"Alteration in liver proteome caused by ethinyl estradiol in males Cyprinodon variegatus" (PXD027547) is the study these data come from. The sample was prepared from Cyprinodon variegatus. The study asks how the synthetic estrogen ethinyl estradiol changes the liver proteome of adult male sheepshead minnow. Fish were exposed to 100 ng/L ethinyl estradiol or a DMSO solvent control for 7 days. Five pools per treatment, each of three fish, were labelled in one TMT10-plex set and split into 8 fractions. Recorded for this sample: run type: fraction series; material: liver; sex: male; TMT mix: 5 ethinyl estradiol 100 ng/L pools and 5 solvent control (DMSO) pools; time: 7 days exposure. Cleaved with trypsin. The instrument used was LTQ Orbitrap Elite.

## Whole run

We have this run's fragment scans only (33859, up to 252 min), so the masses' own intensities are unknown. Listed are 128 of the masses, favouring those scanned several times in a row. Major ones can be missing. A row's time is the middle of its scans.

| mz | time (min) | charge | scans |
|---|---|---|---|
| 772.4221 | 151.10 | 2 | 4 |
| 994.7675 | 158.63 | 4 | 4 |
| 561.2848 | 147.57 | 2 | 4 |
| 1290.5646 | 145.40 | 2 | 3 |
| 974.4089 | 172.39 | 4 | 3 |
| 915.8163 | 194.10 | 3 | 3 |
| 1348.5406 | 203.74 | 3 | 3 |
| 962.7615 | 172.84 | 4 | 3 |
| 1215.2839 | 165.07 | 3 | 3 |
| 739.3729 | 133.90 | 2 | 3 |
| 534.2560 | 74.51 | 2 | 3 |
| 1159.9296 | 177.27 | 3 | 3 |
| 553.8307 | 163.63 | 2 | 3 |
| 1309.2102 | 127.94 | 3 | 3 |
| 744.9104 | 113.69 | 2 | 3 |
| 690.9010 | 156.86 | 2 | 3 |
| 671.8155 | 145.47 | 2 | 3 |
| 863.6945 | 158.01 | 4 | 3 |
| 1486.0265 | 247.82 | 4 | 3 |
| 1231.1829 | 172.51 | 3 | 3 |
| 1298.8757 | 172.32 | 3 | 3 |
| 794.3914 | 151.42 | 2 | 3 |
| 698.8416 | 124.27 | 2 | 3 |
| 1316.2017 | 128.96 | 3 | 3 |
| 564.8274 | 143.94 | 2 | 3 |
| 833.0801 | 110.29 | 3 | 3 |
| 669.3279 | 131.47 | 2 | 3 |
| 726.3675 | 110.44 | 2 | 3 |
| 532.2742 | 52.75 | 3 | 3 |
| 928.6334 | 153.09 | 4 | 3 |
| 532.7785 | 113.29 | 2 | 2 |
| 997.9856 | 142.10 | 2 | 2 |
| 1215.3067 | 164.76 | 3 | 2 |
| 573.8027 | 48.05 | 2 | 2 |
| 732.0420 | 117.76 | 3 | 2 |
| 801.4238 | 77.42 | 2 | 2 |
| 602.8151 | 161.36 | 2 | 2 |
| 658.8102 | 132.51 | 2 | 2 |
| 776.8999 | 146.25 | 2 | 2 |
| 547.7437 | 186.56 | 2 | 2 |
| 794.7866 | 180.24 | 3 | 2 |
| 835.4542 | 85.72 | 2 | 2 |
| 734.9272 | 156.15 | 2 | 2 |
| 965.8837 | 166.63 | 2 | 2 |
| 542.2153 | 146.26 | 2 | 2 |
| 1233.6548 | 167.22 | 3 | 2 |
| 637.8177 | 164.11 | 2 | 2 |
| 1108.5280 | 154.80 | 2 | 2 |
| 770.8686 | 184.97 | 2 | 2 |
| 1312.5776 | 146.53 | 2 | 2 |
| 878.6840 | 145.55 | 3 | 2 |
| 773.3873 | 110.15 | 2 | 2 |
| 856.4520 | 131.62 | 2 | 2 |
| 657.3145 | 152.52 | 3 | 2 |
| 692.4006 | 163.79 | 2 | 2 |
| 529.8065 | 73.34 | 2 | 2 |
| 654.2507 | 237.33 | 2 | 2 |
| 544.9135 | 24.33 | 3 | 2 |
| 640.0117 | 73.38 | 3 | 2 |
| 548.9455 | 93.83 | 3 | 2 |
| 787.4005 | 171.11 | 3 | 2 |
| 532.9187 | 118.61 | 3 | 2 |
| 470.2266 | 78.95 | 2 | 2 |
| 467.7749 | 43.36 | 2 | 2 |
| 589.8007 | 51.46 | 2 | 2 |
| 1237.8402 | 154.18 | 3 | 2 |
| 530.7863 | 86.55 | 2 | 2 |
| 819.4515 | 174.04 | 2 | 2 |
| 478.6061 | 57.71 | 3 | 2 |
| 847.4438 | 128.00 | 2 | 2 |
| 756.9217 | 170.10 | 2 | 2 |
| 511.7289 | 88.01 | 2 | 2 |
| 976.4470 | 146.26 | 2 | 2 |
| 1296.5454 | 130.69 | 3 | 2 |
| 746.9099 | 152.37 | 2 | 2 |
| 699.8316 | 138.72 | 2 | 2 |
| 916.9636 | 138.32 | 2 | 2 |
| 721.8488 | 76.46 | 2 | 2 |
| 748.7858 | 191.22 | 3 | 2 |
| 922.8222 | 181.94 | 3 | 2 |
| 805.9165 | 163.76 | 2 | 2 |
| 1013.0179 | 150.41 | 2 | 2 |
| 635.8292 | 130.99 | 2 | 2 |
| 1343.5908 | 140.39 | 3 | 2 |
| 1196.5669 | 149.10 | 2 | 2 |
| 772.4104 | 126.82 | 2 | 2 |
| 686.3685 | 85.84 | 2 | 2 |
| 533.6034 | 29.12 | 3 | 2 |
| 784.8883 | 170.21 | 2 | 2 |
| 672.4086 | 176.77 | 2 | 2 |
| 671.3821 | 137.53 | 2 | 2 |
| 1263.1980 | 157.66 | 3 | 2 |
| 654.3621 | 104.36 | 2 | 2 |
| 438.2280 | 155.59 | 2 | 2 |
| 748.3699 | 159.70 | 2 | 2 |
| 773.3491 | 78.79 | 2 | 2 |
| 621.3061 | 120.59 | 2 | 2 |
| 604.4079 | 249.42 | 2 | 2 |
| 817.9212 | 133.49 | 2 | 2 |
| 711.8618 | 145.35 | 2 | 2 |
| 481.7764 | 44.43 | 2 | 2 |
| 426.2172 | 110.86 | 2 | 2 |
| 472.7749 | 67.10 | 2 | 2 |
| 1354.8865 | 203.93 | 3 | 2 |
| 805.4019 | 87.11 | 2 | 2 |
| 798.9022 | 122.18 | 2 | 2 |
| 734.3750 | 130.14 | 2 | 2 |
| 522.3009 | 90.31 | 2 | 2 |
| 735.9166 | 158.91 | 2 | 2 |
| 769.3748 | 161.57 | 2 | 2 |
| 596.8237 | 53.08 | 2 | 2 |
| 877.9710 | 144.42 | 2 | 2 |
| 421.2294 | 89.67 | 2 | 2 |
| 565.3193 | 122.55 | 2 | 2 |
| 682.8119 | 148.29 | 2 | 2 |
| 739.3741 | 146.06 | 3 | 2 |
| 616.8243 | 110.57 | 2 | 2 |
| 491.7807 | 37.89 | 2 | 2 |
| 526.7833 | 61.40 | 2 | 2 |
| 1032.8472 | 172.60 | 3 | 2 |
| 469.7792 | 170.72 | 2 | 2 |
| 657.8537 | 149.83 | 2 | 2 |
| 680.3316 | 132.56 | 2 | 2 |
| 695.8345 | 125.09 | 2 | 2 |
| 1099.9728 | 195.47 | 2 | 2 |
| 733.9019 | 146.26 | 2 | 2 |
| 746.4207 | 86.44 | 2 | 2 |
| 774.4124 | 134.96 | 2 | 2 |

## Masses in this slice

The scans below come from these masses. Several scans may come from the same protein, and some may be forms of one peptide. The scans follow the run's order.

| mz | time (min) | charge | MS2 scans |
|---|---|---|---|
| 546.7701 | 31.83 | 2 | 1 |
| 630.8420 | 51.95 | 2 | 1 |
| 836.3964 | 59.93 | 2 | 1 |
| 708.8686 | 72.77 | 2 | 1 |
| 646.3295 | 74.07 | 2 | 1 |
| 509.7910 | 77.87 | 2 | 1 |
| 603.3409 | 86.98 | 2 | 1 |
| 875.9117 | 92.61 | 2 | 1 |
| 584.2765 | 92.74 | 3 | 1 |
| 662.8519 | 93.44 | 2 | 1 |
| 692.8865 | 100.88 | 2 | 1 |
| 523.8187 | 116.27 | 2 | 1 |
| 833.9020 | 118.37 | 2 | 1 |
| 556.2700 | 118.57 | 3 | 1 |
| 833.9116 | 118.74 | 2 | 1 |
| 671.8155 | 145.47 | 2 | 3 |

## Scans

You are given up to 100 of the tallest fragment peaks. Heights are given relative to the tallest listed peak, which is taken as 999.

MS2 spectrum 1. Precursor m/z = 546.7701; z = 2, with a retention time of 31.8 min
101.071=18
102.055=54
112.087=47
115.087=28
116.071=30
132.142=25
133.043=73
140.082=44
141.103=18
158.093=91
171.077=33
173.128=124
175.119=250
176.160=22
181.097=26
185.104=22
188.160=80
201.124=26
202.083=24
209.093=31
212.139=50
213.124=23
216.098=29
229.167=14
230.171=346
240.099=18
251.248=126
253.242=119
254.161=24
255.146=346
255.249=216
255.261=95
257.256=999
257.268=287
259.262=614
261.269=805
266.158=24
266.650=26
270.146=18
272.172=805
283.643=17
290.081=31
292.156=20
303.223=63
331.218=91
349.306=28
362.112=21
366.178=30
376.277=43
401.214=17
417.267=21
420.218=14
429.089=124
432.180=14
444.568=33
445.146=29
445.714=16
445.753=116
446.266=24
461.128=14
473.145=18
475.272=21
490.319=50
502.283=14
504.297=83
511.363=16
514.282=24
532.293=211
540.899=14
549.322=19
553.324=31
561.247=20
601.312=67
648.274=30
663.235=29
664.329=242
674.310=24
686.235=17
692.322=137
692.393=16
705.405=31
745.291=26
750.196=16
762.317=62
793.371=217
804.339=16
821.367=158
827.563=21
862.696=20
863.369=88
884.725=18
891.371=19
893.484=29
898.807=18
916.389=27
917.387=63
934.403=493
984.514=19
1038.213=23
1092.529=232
Rank 1: [+229.1629]-TNSC[+57.0215]EPR (0.99)
From: Zona pellucida sperm-binding protein 4 (A0A3Q2CVQ4)
Interpreted peaks: y1 at 175.12; y2 at 272.17; y3 at 401.21; y4 at 561.25; y5 at 648.27; y6 at 762.32; b1 at 331.22; b3 at 532.29; b4 at 692.32; b5 at 821.37; y1-NH3 at 158.09; y2-H2O at 254.16; y2-NH3 at 255.15; y6-NH3 at 745.29; b3-H2O at 514.28; b4-H2O at 674.31; b5-NH3 at 804.34; a1 at 303.22; a2 at 417.27; a3 at 504.30; a4 at 664.33; a5 at 793.37; prec at 1092.53; internal NSC[+57.0215] at 362.11; imm. E at 102.06; imm. R-NH3 at 112.09; imm. C(cam) at 133.04; cleaved tag at 230.17

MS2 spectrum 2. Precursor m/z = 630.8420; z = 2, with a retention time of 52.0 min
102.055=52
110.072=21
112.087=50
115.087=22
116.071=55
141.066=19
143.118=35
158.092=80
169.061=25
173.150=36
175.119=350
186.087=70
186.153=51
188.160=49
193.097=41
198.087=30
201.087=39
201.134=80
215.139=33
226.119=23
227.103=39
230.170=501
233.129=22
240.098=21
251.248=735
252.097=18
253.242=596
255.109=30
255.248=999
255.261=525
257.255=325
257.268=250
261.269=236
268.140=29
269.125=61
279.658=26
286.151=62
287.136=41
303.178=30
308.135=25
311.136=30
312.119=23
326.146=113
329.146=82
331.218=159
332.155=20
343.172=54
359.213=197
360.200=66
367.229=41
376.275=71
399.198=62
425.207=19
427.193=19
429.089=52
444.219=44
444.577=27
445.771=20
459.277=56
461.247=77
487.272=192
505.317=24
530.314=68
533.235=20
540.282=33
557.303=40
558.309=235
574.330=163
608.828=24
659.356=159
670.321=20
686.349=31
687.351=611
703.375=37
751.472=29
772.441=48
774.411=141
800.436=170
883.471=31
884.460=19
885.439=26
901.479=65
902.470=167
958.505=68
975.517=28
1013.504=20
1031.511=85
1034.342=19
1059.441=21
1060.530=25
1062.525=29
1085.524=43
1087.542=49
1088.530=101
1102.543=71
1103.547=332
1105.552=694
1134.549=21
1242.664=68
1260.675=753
Rank 1: [+229.1629]-EQAELTGQR (0.99)
From: Serine/threonine-protein phosphatase PGAM5, mitochondrial (A0A3Q2DXG7)
Interpreted peaks: y1 at 175.12; y2 at 303.18; y3 at 360.20; y4 at 461.25; y5 at 574.33; y6 at 703.38; y7 at 774.41; y8 at 902.47; b1 at 359.21; b2 at 487.27; b3 at 558.31; b4 at 687.35; b5 at 800.44; b6 at 901.48; b7 at 958.51; y1-NH3 at 158.09; y2-NH3 at 286.15; y3-NH3 at 343.17; y4-NH3 at 444.22; y5-NH3 at 557.30; y6-NH3 at 686.35; y8-NH3 at 885.44; b4-NH3 at 670.32; b6-H2O at 883.47; b6-NH3 at 884.46; a1 at 331.22; a2 at 459.28; a3 at 530.31; a4 at 659.36; a5 at 772.44; prec at 1260.68; internal TGQ-H2O at 269.13; internal TGQ at 287.14; internal QAE-H2O at 311.14; internal QAE at 329.15; imm. E at 102.06; imm. R-NH3 at 112.09; cleaved tag at 230.17

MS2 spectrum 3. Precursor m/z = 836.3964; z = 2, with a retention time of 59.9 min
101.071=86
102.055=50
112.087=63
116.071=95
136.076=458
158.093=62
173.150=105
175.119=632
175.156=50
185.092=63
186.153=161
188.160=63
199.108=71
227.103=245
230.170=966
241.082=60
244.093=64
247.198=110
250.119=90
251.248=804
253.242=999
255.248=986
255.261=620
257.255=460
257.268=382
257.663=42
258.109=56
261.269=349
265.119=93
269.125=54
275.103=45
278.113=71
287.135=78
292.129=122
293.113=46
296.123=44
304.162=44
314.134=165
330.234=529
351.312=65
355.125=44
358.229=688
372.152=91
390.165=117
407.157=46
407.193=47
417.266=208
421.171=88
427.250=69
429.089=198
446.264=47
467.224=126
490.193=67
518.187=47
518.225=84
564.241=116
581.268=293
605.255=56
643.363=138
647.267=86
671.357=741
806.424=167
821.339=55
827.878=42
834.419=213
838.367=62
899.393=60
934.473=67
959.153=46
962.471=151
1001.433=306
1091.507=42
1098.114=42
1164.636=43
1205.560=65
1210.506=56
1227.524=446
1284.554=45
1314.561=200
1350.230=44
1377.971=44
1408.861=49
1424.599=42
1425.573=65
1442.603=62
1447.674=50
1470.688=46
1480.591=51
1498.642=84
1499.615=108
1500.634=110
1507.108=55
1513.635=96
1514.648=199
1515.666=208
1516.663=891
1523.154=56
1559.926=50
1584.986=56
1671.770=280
Rank 1: [+229.1629]-QSPEYQENYER (0.99)
From: Methylcrotonoyl-CoA carboxylase beta chain, mitochondrial (A0A3Q2CWN8)
Interpreted peaks: y1 at 175.12; y2 at 304.16; y3 at 467.22; y4 at 581.27; y6 at 838.37; y7 at 1001.43; y9 at 1227.52; y10 at 1314.56; b1 at 358.23; b4 at 671.36; b5 at 834.42; b6 at 962.47; b8 at 1205.56; y1-NH3 at 158.09; y2-NH3 at 287.14; y4-NH3 at 564.24; y6-NH3 at 821.34; y9-NH3 at 1210.51; b2-H2O at 427.25; a1 at 330.23; a2 at 417.27; a4 at 643.36; a5 at 806.42; prec-NH3^2 at 827.88; prec at 1671.77; internal SPE-H2O at 296.12; internal SPE at 314.13; internal QEN at 372.15; internal PEY at 390.17; internal ENY at 407.16; internal EYQ at 421.17; internal PEYQ at 518.23; internal PEYQE at 647.27; imm. Q at 101.07; imm. E at 102.06; imm. R-NH3 at 112.09; imm. Y at 136.08; cleaved tag at 230.17

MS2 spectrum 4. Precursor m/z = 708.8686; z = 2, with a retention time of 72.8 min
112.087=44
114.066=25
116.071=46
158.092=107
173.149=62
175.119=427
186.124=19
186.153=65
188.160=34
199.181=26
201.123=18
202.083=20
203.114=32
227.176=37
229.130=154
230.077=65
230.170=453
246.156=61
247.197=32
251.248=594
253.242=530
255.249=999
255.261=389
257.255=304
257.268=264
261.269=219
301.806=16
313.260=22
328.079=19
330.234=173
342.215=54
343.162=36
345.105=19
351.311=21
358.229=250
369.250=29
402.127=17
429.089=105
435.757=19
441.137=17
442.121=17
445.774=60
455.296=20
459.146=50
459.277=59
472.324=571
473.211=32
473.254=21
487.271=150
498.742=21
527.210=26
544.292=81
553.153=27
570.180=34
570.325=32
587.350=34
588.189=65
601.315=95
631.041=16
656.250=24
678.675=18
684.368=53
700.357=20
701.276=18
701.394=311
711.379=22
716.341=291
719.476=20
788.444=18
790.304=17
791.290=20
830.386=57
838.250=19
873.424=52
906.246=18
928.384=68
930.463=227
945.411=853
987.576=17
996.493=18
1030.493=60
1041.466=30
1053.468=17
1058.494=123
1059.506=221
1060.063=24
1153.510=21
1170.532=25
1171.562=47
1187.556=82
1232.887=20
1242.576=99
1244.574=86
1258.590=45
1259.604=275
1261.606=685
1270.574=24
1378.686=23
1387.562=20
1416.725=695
Rank 1: [+229.1629]-QEGGDNDLLAR (0.99)
From: Adenylosuccinate lyase (A0A3Q2CBI9)
Interpreted peaks: y1 at 175.12; y2 at 246.16; y4 at 472.32; y5 at 587.35; y6 at 701.39; y9 at 930.46; y10 at 1059.51; b1 at 358.23; b2 at 487.27; b3 at 544.29; b4 at 601.32; b5 at 716.34; b6 at 830.39; b7 at 945.41; b8 at 1058.49; y1-NH3 at 158.09; y2-NH3 at 229.13; y3-NH3 at 342.22; y4-NH3 at 455.30; y5-NH3 at 570.33; y6-NH3 at 684.37; b7-NH3 at 928.38; b8-NH3 at 1041.47; a1 at 330.23; a2 at 459.28; a8 at 1030.49; prec-NH3^2 at 700.36; prec at 1416.73; internal GGD at 230.08; internal NDL at 343.16; internal DND at 345.11; internal GDND at 402.13; imm. R-NH3 at 112.09; cleaved tag at 230.17

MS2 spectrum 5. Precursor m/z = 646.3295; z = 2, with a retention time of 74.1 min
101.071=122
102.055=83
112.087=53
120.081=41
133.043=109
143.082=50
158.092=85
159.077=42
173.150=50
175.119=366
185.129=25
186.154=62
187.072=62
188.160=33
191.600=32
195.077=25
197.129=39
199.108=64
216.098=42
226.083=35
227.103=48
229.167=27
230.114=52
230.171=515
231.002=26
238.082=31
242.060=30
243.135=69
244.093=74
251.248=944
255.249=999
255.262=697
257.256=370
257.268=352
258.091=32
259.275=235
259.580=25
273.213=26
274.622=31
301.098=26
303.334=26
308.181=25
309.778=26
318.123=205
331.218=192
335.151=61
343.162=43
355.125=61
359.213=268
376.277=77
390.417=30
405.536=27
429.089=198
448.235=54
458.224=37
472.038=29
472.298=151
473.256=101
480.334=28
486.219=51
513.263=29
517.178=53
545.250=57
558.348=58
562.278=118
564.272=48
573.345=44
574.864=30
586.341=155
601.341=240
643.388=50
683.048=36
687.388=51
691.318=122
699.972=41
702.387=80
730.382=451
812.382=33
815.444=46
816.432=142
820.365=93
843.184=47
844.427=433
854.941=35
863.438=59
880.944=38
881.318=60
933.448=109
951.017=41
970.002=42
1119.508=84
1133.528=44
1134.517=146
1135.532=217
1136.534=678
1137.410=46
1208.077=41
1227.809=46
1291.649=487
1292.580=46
Rank 1: [+229.1629]-ELEENIC[+57.0215]R (0.98)
From: Mitofusin 1b (A0A3Q2GE64)
Interpreted peaks: y1 at 175.12; y2 at 335.15; y3 at 448.24; y4 at 562.28; y5 at 691.32; y6 at 820.37; y7 at 933.45; b1 at 359.21; b2 at 472.30; b3 at 601.34; b4 at 730.38; b5 at 844.43; y1-NH3 at 158.09; y2-NH3 at 318.12; y4-NH3 at 545.25; y7-H2O^2 at 458.22; a1 at 331.22; a3 at 573.35; a4 at 702.39; a5 at 816.43; prec at 1291.65; internal LEEN at 486.22; imm. E at 102.06; imm. R-NH3 at 112.09; imm. C(cam) at 133.04; cleaved tag at 230.17

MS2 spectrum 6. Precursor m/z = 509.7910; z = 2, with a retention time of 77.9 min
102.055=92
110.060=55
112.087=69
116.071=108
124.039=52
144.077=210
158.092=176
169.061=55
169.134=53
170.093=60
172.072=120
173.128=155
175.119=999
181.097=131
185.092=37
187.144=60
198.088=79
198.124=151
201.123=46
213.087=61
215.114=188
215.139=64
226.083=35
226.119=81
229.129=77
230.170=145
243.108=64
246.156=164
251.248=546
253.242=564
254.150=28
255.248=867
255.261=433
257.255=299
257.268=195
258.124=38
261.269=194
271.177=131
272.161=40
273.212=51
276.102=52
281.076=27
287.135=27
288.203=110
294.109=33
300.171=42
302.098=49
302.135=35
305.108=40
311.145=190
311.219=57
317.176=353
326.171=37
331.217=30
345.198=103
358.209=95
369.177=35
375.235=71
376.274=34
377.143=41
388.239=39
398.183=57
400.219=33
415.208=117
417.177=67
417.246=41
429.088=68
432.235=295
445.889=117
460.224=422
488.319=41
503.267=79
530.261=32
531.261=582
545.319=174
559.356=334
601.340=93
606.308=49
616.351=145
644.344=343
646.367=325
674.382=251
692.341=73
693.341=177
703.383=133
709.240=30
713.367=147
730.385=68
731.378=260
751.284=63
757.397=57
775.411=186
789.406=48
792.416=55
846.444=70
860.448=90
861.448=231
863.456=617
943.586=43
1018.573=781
Rank 1: [+229.1629]-DDALSIR (0.90)
From: Proteasome activator complex subunit 2 (A0A3Q2FGZ1)
Interpreted peaks: y1 at 175.12; y2 at 288.20; y3 at 375.24; y4 at 488.32; y5 at 559.36; y6 at 674.38; b1 at 345.20; b2 at 460.22; b3 at 531.26; b4 at 644.34; b5 at 731.38; y1-NH3 at 158.09; y2-NH3 at 271.18; y3-NH3 at 358.21; b5-H2O at 713.37; a3 at 503.27; a4 at 616.35; a5 at 703.38; prec at 1018.57; internal ALS-H2O at 254.15; internal ALS at 272.16; imm. R-NH3 at 112.09; cleaved tag at 230.17

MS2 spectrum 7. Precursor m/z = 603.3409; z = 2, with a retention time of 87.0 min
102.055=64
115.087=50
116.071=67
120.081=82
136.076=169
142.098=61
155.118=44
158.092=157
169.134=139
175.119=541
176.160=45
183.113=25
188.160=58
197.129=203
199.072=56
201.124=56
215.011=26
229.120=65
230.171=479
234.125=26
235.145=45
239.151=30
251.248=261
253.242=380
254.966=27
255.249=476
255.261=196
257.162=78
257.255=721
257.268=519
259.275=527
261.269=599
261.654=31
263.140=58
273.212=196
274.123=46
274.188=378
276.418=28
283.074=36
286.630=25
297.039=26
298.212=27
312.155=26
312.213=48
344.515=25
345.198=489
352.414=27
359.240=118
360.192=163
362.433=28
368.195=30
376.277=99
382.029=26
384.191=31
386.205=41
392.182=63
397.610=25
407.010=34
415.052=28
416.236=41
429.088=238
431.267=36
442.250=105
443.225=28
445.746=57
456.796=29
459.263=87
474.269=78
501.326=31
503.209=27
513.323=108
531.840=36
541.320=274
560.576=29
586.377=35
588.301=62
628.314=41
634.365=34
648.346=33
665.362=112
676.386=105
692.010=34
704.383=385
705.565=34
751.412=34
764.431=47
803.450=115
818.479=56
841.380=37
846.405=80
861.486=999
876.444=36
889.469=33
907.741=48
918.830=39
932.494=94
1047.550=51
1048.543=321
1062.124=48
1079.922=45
Rank 1: [+229.1629]-DPVYVEVR (0.99)
From: Zona pellucida sperm-binding protein 4 (A0A3Q2CVQ4)
Interpreted peaks: y1 at 175.12; y2 at 274.19; y5 at 665.36; y6 at 764.43; y7 at 861.49; b1 at 345.20; b2 at 442.25; b3 at 541.32; b4 at 704.38; b5 at 803.45; b6 at 932.49; y1-NH3 at 158.09; y2-NH3 at 257.16; y3-NH3 at 386.21; a3 at 513.32; a4 at 676.39; internal PVY at 360.19; internal YVE at 392.18; internal PVYV at 459.26; internal PVYVE at 588.30; imm. E at 102.06; imm. Y at 136.08; cleaved tag at 230.17

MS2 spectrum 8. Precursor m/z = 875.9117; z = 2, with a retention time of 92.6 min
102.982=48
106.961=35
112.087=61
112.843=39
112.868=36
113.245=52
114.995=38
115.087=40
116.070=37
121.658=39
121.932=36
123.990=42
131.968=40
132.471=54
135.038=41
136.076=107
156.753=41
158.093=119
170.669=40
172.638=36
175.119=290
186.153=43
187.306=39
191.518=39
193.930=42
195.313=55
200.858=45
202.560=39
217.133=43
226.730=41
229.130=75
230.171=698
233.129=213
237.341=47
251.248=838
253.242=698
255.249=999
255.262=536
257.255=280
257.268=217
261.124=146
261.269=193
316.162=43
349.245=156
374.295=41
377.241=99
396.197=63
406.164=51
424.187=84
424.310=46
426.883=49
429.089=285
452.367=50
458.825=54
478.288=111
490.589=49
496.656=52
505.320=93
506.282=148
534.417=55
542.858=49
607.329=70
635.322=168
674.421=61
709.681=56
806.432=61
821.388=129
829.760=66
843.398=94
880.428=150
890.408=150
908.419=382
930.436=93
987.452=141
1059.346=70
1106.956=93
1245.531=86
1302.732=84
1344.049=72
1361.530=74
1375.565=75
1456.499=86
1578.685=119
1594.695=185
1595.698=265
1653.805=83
Rank 1: [+229.1629]-FEEEGSPYYSSAR (0.99)
From: Methylcrotonoyl-CoA carboxylase beta chain, mitochondrial (A0A3Q2CWN8)
Interpreted peaks: y1 at 175.12; y7 at 843.40; y8 at 930.44; y9 at 987.45; y11 at 1245.53; b1 at 377.24; b2 at 506.28; b3 at 635.32; b5 at 821.39; b6 at 908.42; y1-NH3 at 158.09; y2-NH3 at 229.13; y3-NH3 at 316.16; b6-H2O at 890.41; a1 at 349.25; a2 at 478.29; a3 at 607.33; a6 at 880.43; internal PYY at 424.19; imm. R-NH3 at 112.09; imm. Y at 136.08; cleaved tag at 230.17

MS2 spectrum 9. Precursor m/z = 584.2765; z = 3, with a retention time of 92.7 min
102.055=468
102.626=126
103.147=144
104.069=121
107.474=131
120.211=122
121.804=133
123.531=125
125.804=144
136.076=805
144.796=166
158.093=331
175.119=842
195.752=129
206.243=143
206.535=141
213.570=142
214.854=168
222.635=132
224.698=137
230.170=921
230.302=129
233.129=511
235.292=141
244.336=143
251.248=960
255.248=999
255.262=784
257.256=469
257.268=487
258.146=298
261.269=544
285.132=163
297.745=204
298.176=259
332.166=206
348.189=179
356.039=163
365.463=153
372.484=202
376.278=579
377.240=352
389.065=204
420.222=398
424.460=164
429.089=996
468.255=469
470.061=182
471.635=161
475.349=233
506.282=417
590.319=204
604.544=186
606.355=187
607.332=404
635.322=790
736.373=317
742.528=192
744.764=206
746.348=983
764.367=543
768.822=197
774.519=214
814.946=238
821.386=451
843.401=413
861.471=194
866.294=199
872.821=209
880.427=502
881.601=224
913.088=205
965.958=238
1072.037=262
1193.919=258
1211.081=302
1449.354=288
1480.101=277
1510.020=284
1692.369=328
The same neutral mass as scan 8, at another charge and at about the same time. The peaks in common include scan 8's b1, b2, b3, b5, y1 and y7.
Rank 1: [+229.1629]-FEEEGSPYYSSAR (0.99)
From: Methylcrotonoyl-CoA carboxylase beta chain, mitochondrial (A0A3Q2CWN8)
Interpreted peaks: y1 at 175.12; y4 at 420.22; y6 at 746.35; y7 at 843.40; b1 at 377.24; b2 at 506.28; b3 at 635.32; b4 at 764.37; b5 at 821.39; y1-NH3 at 158.09; a3 at 607.33; a4 at 736.37; imm. E at 102.06; imm. Y at 136.08; cleaved tag at 230.17

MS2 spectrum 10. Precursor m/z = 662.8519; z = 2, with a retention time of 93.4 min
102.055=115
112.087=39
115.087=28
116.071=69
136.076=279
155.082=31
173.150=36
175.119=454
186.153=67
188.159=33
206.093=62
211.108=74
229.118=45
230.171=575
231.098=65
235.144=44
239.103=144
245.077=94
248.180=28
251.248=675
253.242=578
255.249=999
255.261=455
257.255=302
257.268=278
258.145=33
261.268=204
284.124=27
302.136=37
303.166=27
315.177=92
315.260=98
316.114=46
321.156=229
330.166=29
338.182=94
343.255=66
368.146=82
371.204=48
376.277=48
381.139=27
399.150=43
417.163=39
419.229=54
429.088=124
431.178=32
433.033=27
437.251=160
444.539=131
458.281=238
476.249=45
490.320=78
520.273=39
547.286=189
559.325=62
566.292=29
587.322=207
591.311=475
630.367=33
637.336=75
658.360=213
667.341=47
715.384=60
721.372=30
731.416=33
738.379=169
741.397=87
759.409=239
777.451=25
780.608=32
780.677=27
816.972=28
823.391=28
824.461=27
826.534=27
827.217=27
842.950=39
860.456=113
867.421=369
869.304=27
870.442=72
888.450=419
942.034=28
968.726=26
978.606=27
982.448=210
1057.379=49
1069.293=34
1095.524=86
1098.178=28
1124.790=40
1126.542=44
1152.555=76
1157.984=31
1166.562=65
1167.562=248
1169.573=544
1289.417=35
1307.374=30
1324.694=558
Rank 1: [+229.1629]-LDEATEVYR (0.99)
From: N-alpha-acetyltransferase 15, NatA auxiliary subunit (A0A3Q2C6J7)
Interpreted peaks: y1 at 175.12; y2 at 338.18; y3 at 437.25; y4 at 566.29; y5 at 667.34; y6 at 738.38; y7 at 867.42; y8 at 982.45; b1 at 343.26; b2 at 458.28; b3 at 587.32; b4 at 658.36; b5 at 759.41; b6 at 888.45; y2-NH3 at 321.16; b5-H2O at 741.40; b6-H2O at 870.44; a1 at 315.26; a3 at 559.33; a4 at 630.37; a5 at 731.42; a6 at 860.46; prec at 1324.69; internal EAT-H2O at 284.12; internal EAT at 302.14; internal DEA at 316.11; internal TEV at 330.17; internal DEAT at 417.16; internal EATE at 431.18; imm. E at 102.06; imm. R-NH3 at 112.09; imm. Y at 136.08; cleaved tag at 230.17

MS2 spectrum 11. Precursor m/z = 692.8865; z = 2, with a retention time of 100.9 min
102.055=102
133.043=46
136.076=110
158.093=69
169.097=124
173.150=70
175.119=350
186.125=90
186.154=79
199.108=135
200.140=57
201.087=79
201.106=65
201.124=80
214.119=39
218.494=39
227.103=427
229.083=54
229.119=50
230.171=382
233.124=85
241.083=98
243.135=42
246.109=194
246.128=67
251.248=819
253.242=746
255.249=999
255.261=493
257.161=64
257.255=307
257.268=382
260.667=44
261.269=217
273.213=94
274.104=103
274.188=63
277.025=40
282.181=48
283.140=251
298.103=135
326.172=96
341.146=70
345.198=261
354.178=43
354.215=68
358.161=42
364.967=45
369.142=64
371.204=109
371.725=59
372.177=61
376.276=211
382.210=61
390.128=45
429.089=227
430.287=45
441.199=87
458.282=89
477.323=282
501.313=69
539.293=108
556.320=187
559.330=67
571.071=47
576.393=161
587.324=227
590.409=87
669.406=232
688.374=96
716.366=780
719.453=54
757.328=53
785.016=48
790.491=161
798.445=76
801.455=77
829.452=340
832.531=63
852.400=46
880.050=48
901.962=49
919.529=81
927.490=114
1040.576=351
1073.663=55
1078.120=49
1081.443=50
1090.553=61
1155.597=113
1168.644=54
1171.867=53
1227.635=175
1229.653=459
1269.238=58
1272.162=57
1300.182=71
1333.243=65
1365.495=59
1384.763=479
Rank 1: [+229.1629]-DLEELPANVR (0.99)
From: Lon protease homolog 2, peroxisomal (LONP2, A0A3Q2CSV1)
Interpreted peaks: y1 at 175.12; y2 at 274.19; y5 at 556.32; y6 at 669.41; y7 at 798.45; y8 at 927.49; y9 at 1040.58; b1 at 345.20; b2 at 458.28; b3 at 587.32; b4 at 716.37; b5 at 829.45; y1-NH3 at 158.09; y2-NH3 at 257.16; y3-NH3 at 371.20; y5-NH3 at 539.29; a2 at 430.29; a3 at 559.33; a4 at 688.37; a5 at 801.46; prec at 1384.76; internal LPA at 282.18; internal PAN at 283.14; internal LEE at 372.18; internal PANV at 382.21; imm. E at 102.06; cleaved tag at 230.17

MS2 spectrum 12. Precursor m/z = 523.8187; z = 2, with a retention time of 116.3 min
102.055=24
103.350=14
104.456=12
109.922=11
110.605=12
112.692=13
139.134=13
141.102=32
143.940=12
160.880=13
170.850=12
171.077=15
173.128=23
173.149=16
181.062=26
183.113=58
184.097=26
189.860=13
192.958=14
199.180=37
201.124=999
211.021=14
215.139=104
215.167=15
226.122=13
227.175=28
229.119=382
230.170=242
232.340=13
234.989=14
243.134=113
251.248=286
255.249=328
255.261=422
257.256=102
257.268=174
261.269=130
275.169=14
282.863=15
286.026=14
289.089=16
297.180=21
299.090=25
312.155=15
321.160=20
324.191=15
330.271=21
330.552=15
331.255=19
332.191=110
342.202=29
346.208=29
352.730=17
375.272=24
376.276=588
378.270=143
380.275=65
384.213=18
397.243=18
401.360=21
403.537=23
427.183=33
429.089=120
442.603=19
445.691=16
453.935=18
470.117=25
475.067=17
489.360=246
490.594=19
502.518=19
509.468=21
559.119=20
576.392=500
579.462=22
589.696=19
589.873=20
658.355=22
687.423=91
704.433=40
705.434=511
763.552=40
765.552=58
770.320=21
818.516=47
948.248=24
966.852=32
Rank 1: none found

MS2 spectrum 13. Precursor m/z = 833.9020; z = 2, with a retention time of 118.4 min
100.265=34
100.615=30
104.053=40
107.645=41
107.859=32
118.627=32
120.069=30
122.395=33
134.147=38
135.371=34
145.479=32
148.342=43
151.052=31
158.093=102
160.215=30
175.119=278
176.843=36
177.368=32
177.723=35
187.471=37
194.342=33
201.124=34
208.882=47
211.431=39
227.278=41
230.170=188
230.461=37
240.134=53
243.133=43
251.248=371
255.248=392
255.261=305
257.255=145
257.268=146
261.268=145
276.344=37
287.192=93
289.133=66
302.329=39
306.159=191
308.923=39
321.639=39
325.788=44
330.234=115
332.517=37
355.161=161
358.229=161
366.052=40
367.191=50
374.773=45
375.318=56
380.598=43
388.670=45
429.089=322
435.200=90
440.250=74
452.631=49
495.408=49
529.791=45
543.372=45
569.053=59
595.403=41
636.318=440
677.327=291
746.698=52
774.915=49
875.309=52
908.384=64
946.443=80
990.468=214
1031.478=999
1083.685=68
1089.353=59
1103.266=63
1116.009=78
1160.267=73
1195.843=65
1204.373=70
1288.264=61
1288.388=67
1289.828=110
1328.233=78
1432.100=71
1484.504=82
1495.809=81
Rank 1: [+229.1629]-GAYDPAADLEEMR (0.99)
From: Solute carrier family 2 member 2 (A0A3Q2D7L1)
Interpreted peaks: y1 at 175.12; y2 at 306.16; y3 at 435.20; y5 at 677.33; y9 at 1031.48; b1 at 287.19; b2 at 358.23; b4 at 636.32; b8 at 990.47; y1-NH3 at 158.09; y2-NH3 at 289.13; a2 at 330.23; internal PAA at 240.13; internal DPAA at 355.16; imm. M at 104.05; cleaved tag at 230.17

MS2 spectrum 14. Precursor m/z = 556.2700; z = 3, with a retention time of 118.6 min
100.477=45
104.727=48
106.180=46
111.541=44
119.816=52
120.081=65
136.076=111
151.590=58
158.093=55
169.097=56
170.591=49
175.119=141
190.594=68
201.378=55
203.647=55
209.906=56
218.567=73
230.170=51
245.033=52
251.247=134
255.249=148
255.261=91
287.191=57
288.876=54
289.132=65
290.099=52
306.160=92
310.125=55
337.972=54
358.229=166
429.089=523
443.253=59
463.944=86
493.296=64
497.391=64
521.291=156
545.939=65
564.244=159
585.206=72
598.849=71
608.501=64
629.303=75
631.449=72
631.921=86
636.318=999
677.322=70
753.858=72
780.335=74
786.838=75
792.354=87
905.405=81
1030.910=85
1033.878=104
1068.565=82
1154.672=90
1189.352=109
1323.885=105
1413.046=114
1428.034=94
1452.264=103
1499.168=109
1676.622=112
The same neutral mass as scan 13, in a different charge state and at about the same time. Recurring here: scan 13's b1, b2, b4, y1, y2 and y5.
Rank 1: [+229.1629]-GAYDPAADLEEMR (0.99)
From: Solute carrier family 2 member 2 (A0A3Q2D7L1)
Interpreted peaks: y1 at 175.12; y2 at 306.16; y4 at 564.24; y5 at 677.32; y6 at 792.35; b1 at 287.19; b2 at 358.23; b3 at 521.29; b4 at 636.32; y1-NH3 at 158.09; y2-NH3 at 289.13; a3 at 493.30; imm. Y at 136.08; cleaved tag at 230.17

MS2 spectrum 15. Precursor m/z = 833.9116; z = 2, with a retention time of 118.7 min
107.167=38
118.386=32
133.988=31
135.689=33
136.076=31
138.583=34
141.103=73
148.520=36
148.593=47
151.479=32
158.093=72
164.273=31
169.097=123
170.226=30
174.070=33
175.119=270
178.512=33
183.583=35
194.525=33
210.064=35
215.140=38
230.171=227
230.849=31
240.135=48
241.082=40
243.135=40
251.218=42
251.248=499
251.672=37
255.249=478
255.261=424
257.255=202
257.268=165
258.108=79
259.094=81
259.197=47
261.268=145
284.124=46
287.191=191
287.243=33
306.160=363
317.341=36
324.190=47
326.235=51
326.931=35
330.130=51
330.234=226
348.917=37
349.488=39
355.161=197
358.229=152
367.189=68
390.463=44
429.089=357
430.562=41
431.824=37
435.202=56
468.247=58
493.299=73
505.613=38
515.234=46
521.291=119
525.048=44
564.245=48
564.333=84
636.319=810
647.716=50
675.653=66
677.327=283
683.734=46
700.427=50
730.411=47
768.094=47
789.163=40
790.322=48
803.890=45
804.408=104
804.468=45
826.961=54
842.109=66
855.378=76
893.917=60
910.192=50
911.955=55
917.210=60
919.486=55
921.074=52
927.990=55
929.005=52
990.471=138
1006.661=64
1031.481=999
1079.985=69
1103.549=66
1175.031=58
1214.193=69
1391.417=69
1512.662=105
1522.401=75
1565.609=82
Same precursor as scan 13 and at about the same time. The peaks in common include that scan's b2, b4, b8, y1, y2, y3, y5 and y9.
Rank 1: [+229.1629]-GAYDPAADLEEMR (0.90)
From: Solute carrier family 2 member 2 (A0A3Q2D7L1)
Interpreted peaks: y1 at 175.12; y2 at 306.16; y3 at 435.20; y4 at 564.25; y5 at 677.33; y9 at 1031.48; b1 at 287.19; b2 at 358.23; b3 at 521.29; b4 at 636.32; b6 at 804.41; b8 at 990.47; b9 at 1103.55; y1-NH3 at 158.09; a1 at 259.20; a2 at 330.23; a3 at 493.30; internal PAA at 240.14; internal AAD at 258.11; internal DPA at 284.12; internal DPAA at 355.16; internal PAADL at 468.25; imm. Y at 136.08; cleaved tag at 230.17

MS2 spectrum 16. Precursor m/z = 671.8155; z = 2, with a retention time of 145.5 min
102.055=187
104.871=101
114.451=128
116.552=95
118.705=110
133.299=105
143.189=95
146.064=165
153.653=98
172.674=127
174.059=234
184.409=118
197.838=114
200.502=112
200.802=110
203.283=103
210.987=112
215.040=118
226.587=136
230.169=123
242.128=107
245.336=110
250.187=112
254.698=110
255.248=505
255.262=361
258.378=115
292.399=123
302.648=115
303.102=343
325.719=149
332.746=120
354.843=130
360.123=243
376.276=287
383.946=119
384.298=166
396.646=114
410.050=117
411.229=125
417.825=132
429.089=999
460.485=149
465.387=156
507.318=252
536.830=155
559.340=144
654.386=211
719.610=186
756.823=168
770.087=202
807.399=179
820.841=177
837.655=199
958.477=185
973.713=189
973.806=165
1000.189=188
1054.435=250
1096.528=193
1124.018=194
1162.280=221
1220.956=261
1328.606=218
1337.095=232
Rank 1: [+42.0106]-MEGAEEFMK[+229.1629] (0.75); or other (0.25)
From: Adenylosuccinate lyase (A0A3Q2CBI9), if the peptide is right
Interpreted peaks: y1 at 376.28; y2 at 507.32; y3 at 654.39; b1 at 174.06; b2 at 303.10; b3 at 360.12; a1 at 146.06; imm. E at 102.06; cleaved tag at 230.17

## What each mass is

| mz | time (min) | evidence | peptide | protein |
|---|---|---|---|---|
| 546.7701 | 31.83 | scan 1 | [+229.1629]-TNSC[+57.0215]EPR | Zona pellucida sperm-binding protein 4 (A0A3Q2CVQ4) |
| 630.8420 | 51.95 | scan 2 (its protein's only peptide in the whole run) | [+229.1629]-EQAELTGQR | Serine/threonine-protein phosphatase PGAM5, mitochondrial (A0A3Q2DXG7) (rests on one peptide) |
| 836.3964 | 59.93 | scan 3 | [+229.1629]-QSPEYQENYER | Methylcrotonoyl-CoA carboxylase beta chain, mitochondrial (A0A3Q2CWN8) |
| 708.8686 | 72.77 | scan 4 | [+229.1629]-QEGGDNDLLAR | Adenylosuccinate lyase (A0A3Q2CBI9) |
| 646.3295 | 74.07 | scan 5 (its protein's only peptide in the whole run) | [+229.1629]-ELEENIC[+57.0215]R | Mitofusin 1b (A0A3Q2GE64) (rests on one peptide) |
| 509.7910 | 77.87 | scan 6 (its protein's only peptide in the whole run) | [+229.1629]-DDALSIR | Proteasome activator complex subunit 2 (A0A3Q2FGZ1) (rests on one peptide) |
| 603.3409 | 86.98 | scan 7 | [+229.1629]-DPVYVEVR | Zona pellucida sperm-binding protein 4 (A0A3Q2CVQ4) |
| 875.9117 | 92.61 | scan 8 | [+229.1629]-FEEEGSPYYSSAR | Methylcrotonoyl-CoA carboxylase beta chain, mitochondrial (A0A3Q2CWN8) |
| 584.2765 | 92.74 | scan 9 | [+229.1629]-FEEEGSPYYSSAR | Methylcrotonoyl-CoA carboxylase beta chain, mitochondrial (A0A3Q2CWN8) |
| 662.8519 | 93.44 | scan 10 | [+229.1629]-LDEATEVYR | N-alpha-acetyltransferase 15, NatA auxiliary subunit (A0A3Q2C6J7) |
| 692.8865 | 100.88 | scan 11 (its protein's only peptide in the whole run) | [+229.1629]-DLEELPANVR | LONP2 (rests on one peptide) |
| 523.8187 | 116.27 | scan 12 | unassigned | - |
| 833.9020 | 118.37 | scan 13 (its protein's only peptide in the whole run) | [+229.1629]-GAYDPAADLEEMR | Solute carrier family 2 member 2 (A0A3Q2D7L1) (rests on one peptide) |
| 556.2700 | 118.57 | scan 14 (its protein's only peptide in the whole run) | [+229.1629]-GAYDPAADLEEMR | Solute carrier family 2 member 2 (A0A3Q2D7L1) (rests on one peptide) |
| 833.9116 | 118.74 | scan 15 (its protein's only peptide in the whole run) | [+229.1629]-GAYDPAADLEEMR | Solute carrier family 2 member 2 (A0A3Q2D7L1) (rests on one peptide) |
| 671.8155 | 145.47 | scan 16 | [+42.0106]-MEGAEEFMK[+229.1629] (uncertain) | Adenylosuccinate lyase (A0A3Q2CBI9), if the peptide is right |

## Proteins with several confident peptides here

- Scans 1 and 7: 2 peptides of Zona pellucida sperm-binding protein 4 (A0A3Q2CVQ4). These scans cover residues 346-353 and 465-471 of its 505 residues.
- Scans 3, 8 and 9: 2 peptides of Methylcrotonoyl-CoA carboxylase beta chain, mitochondrial (A0A3Q2CWN8). These scans cover residues 39-49 and 514-526 of its 564 residues.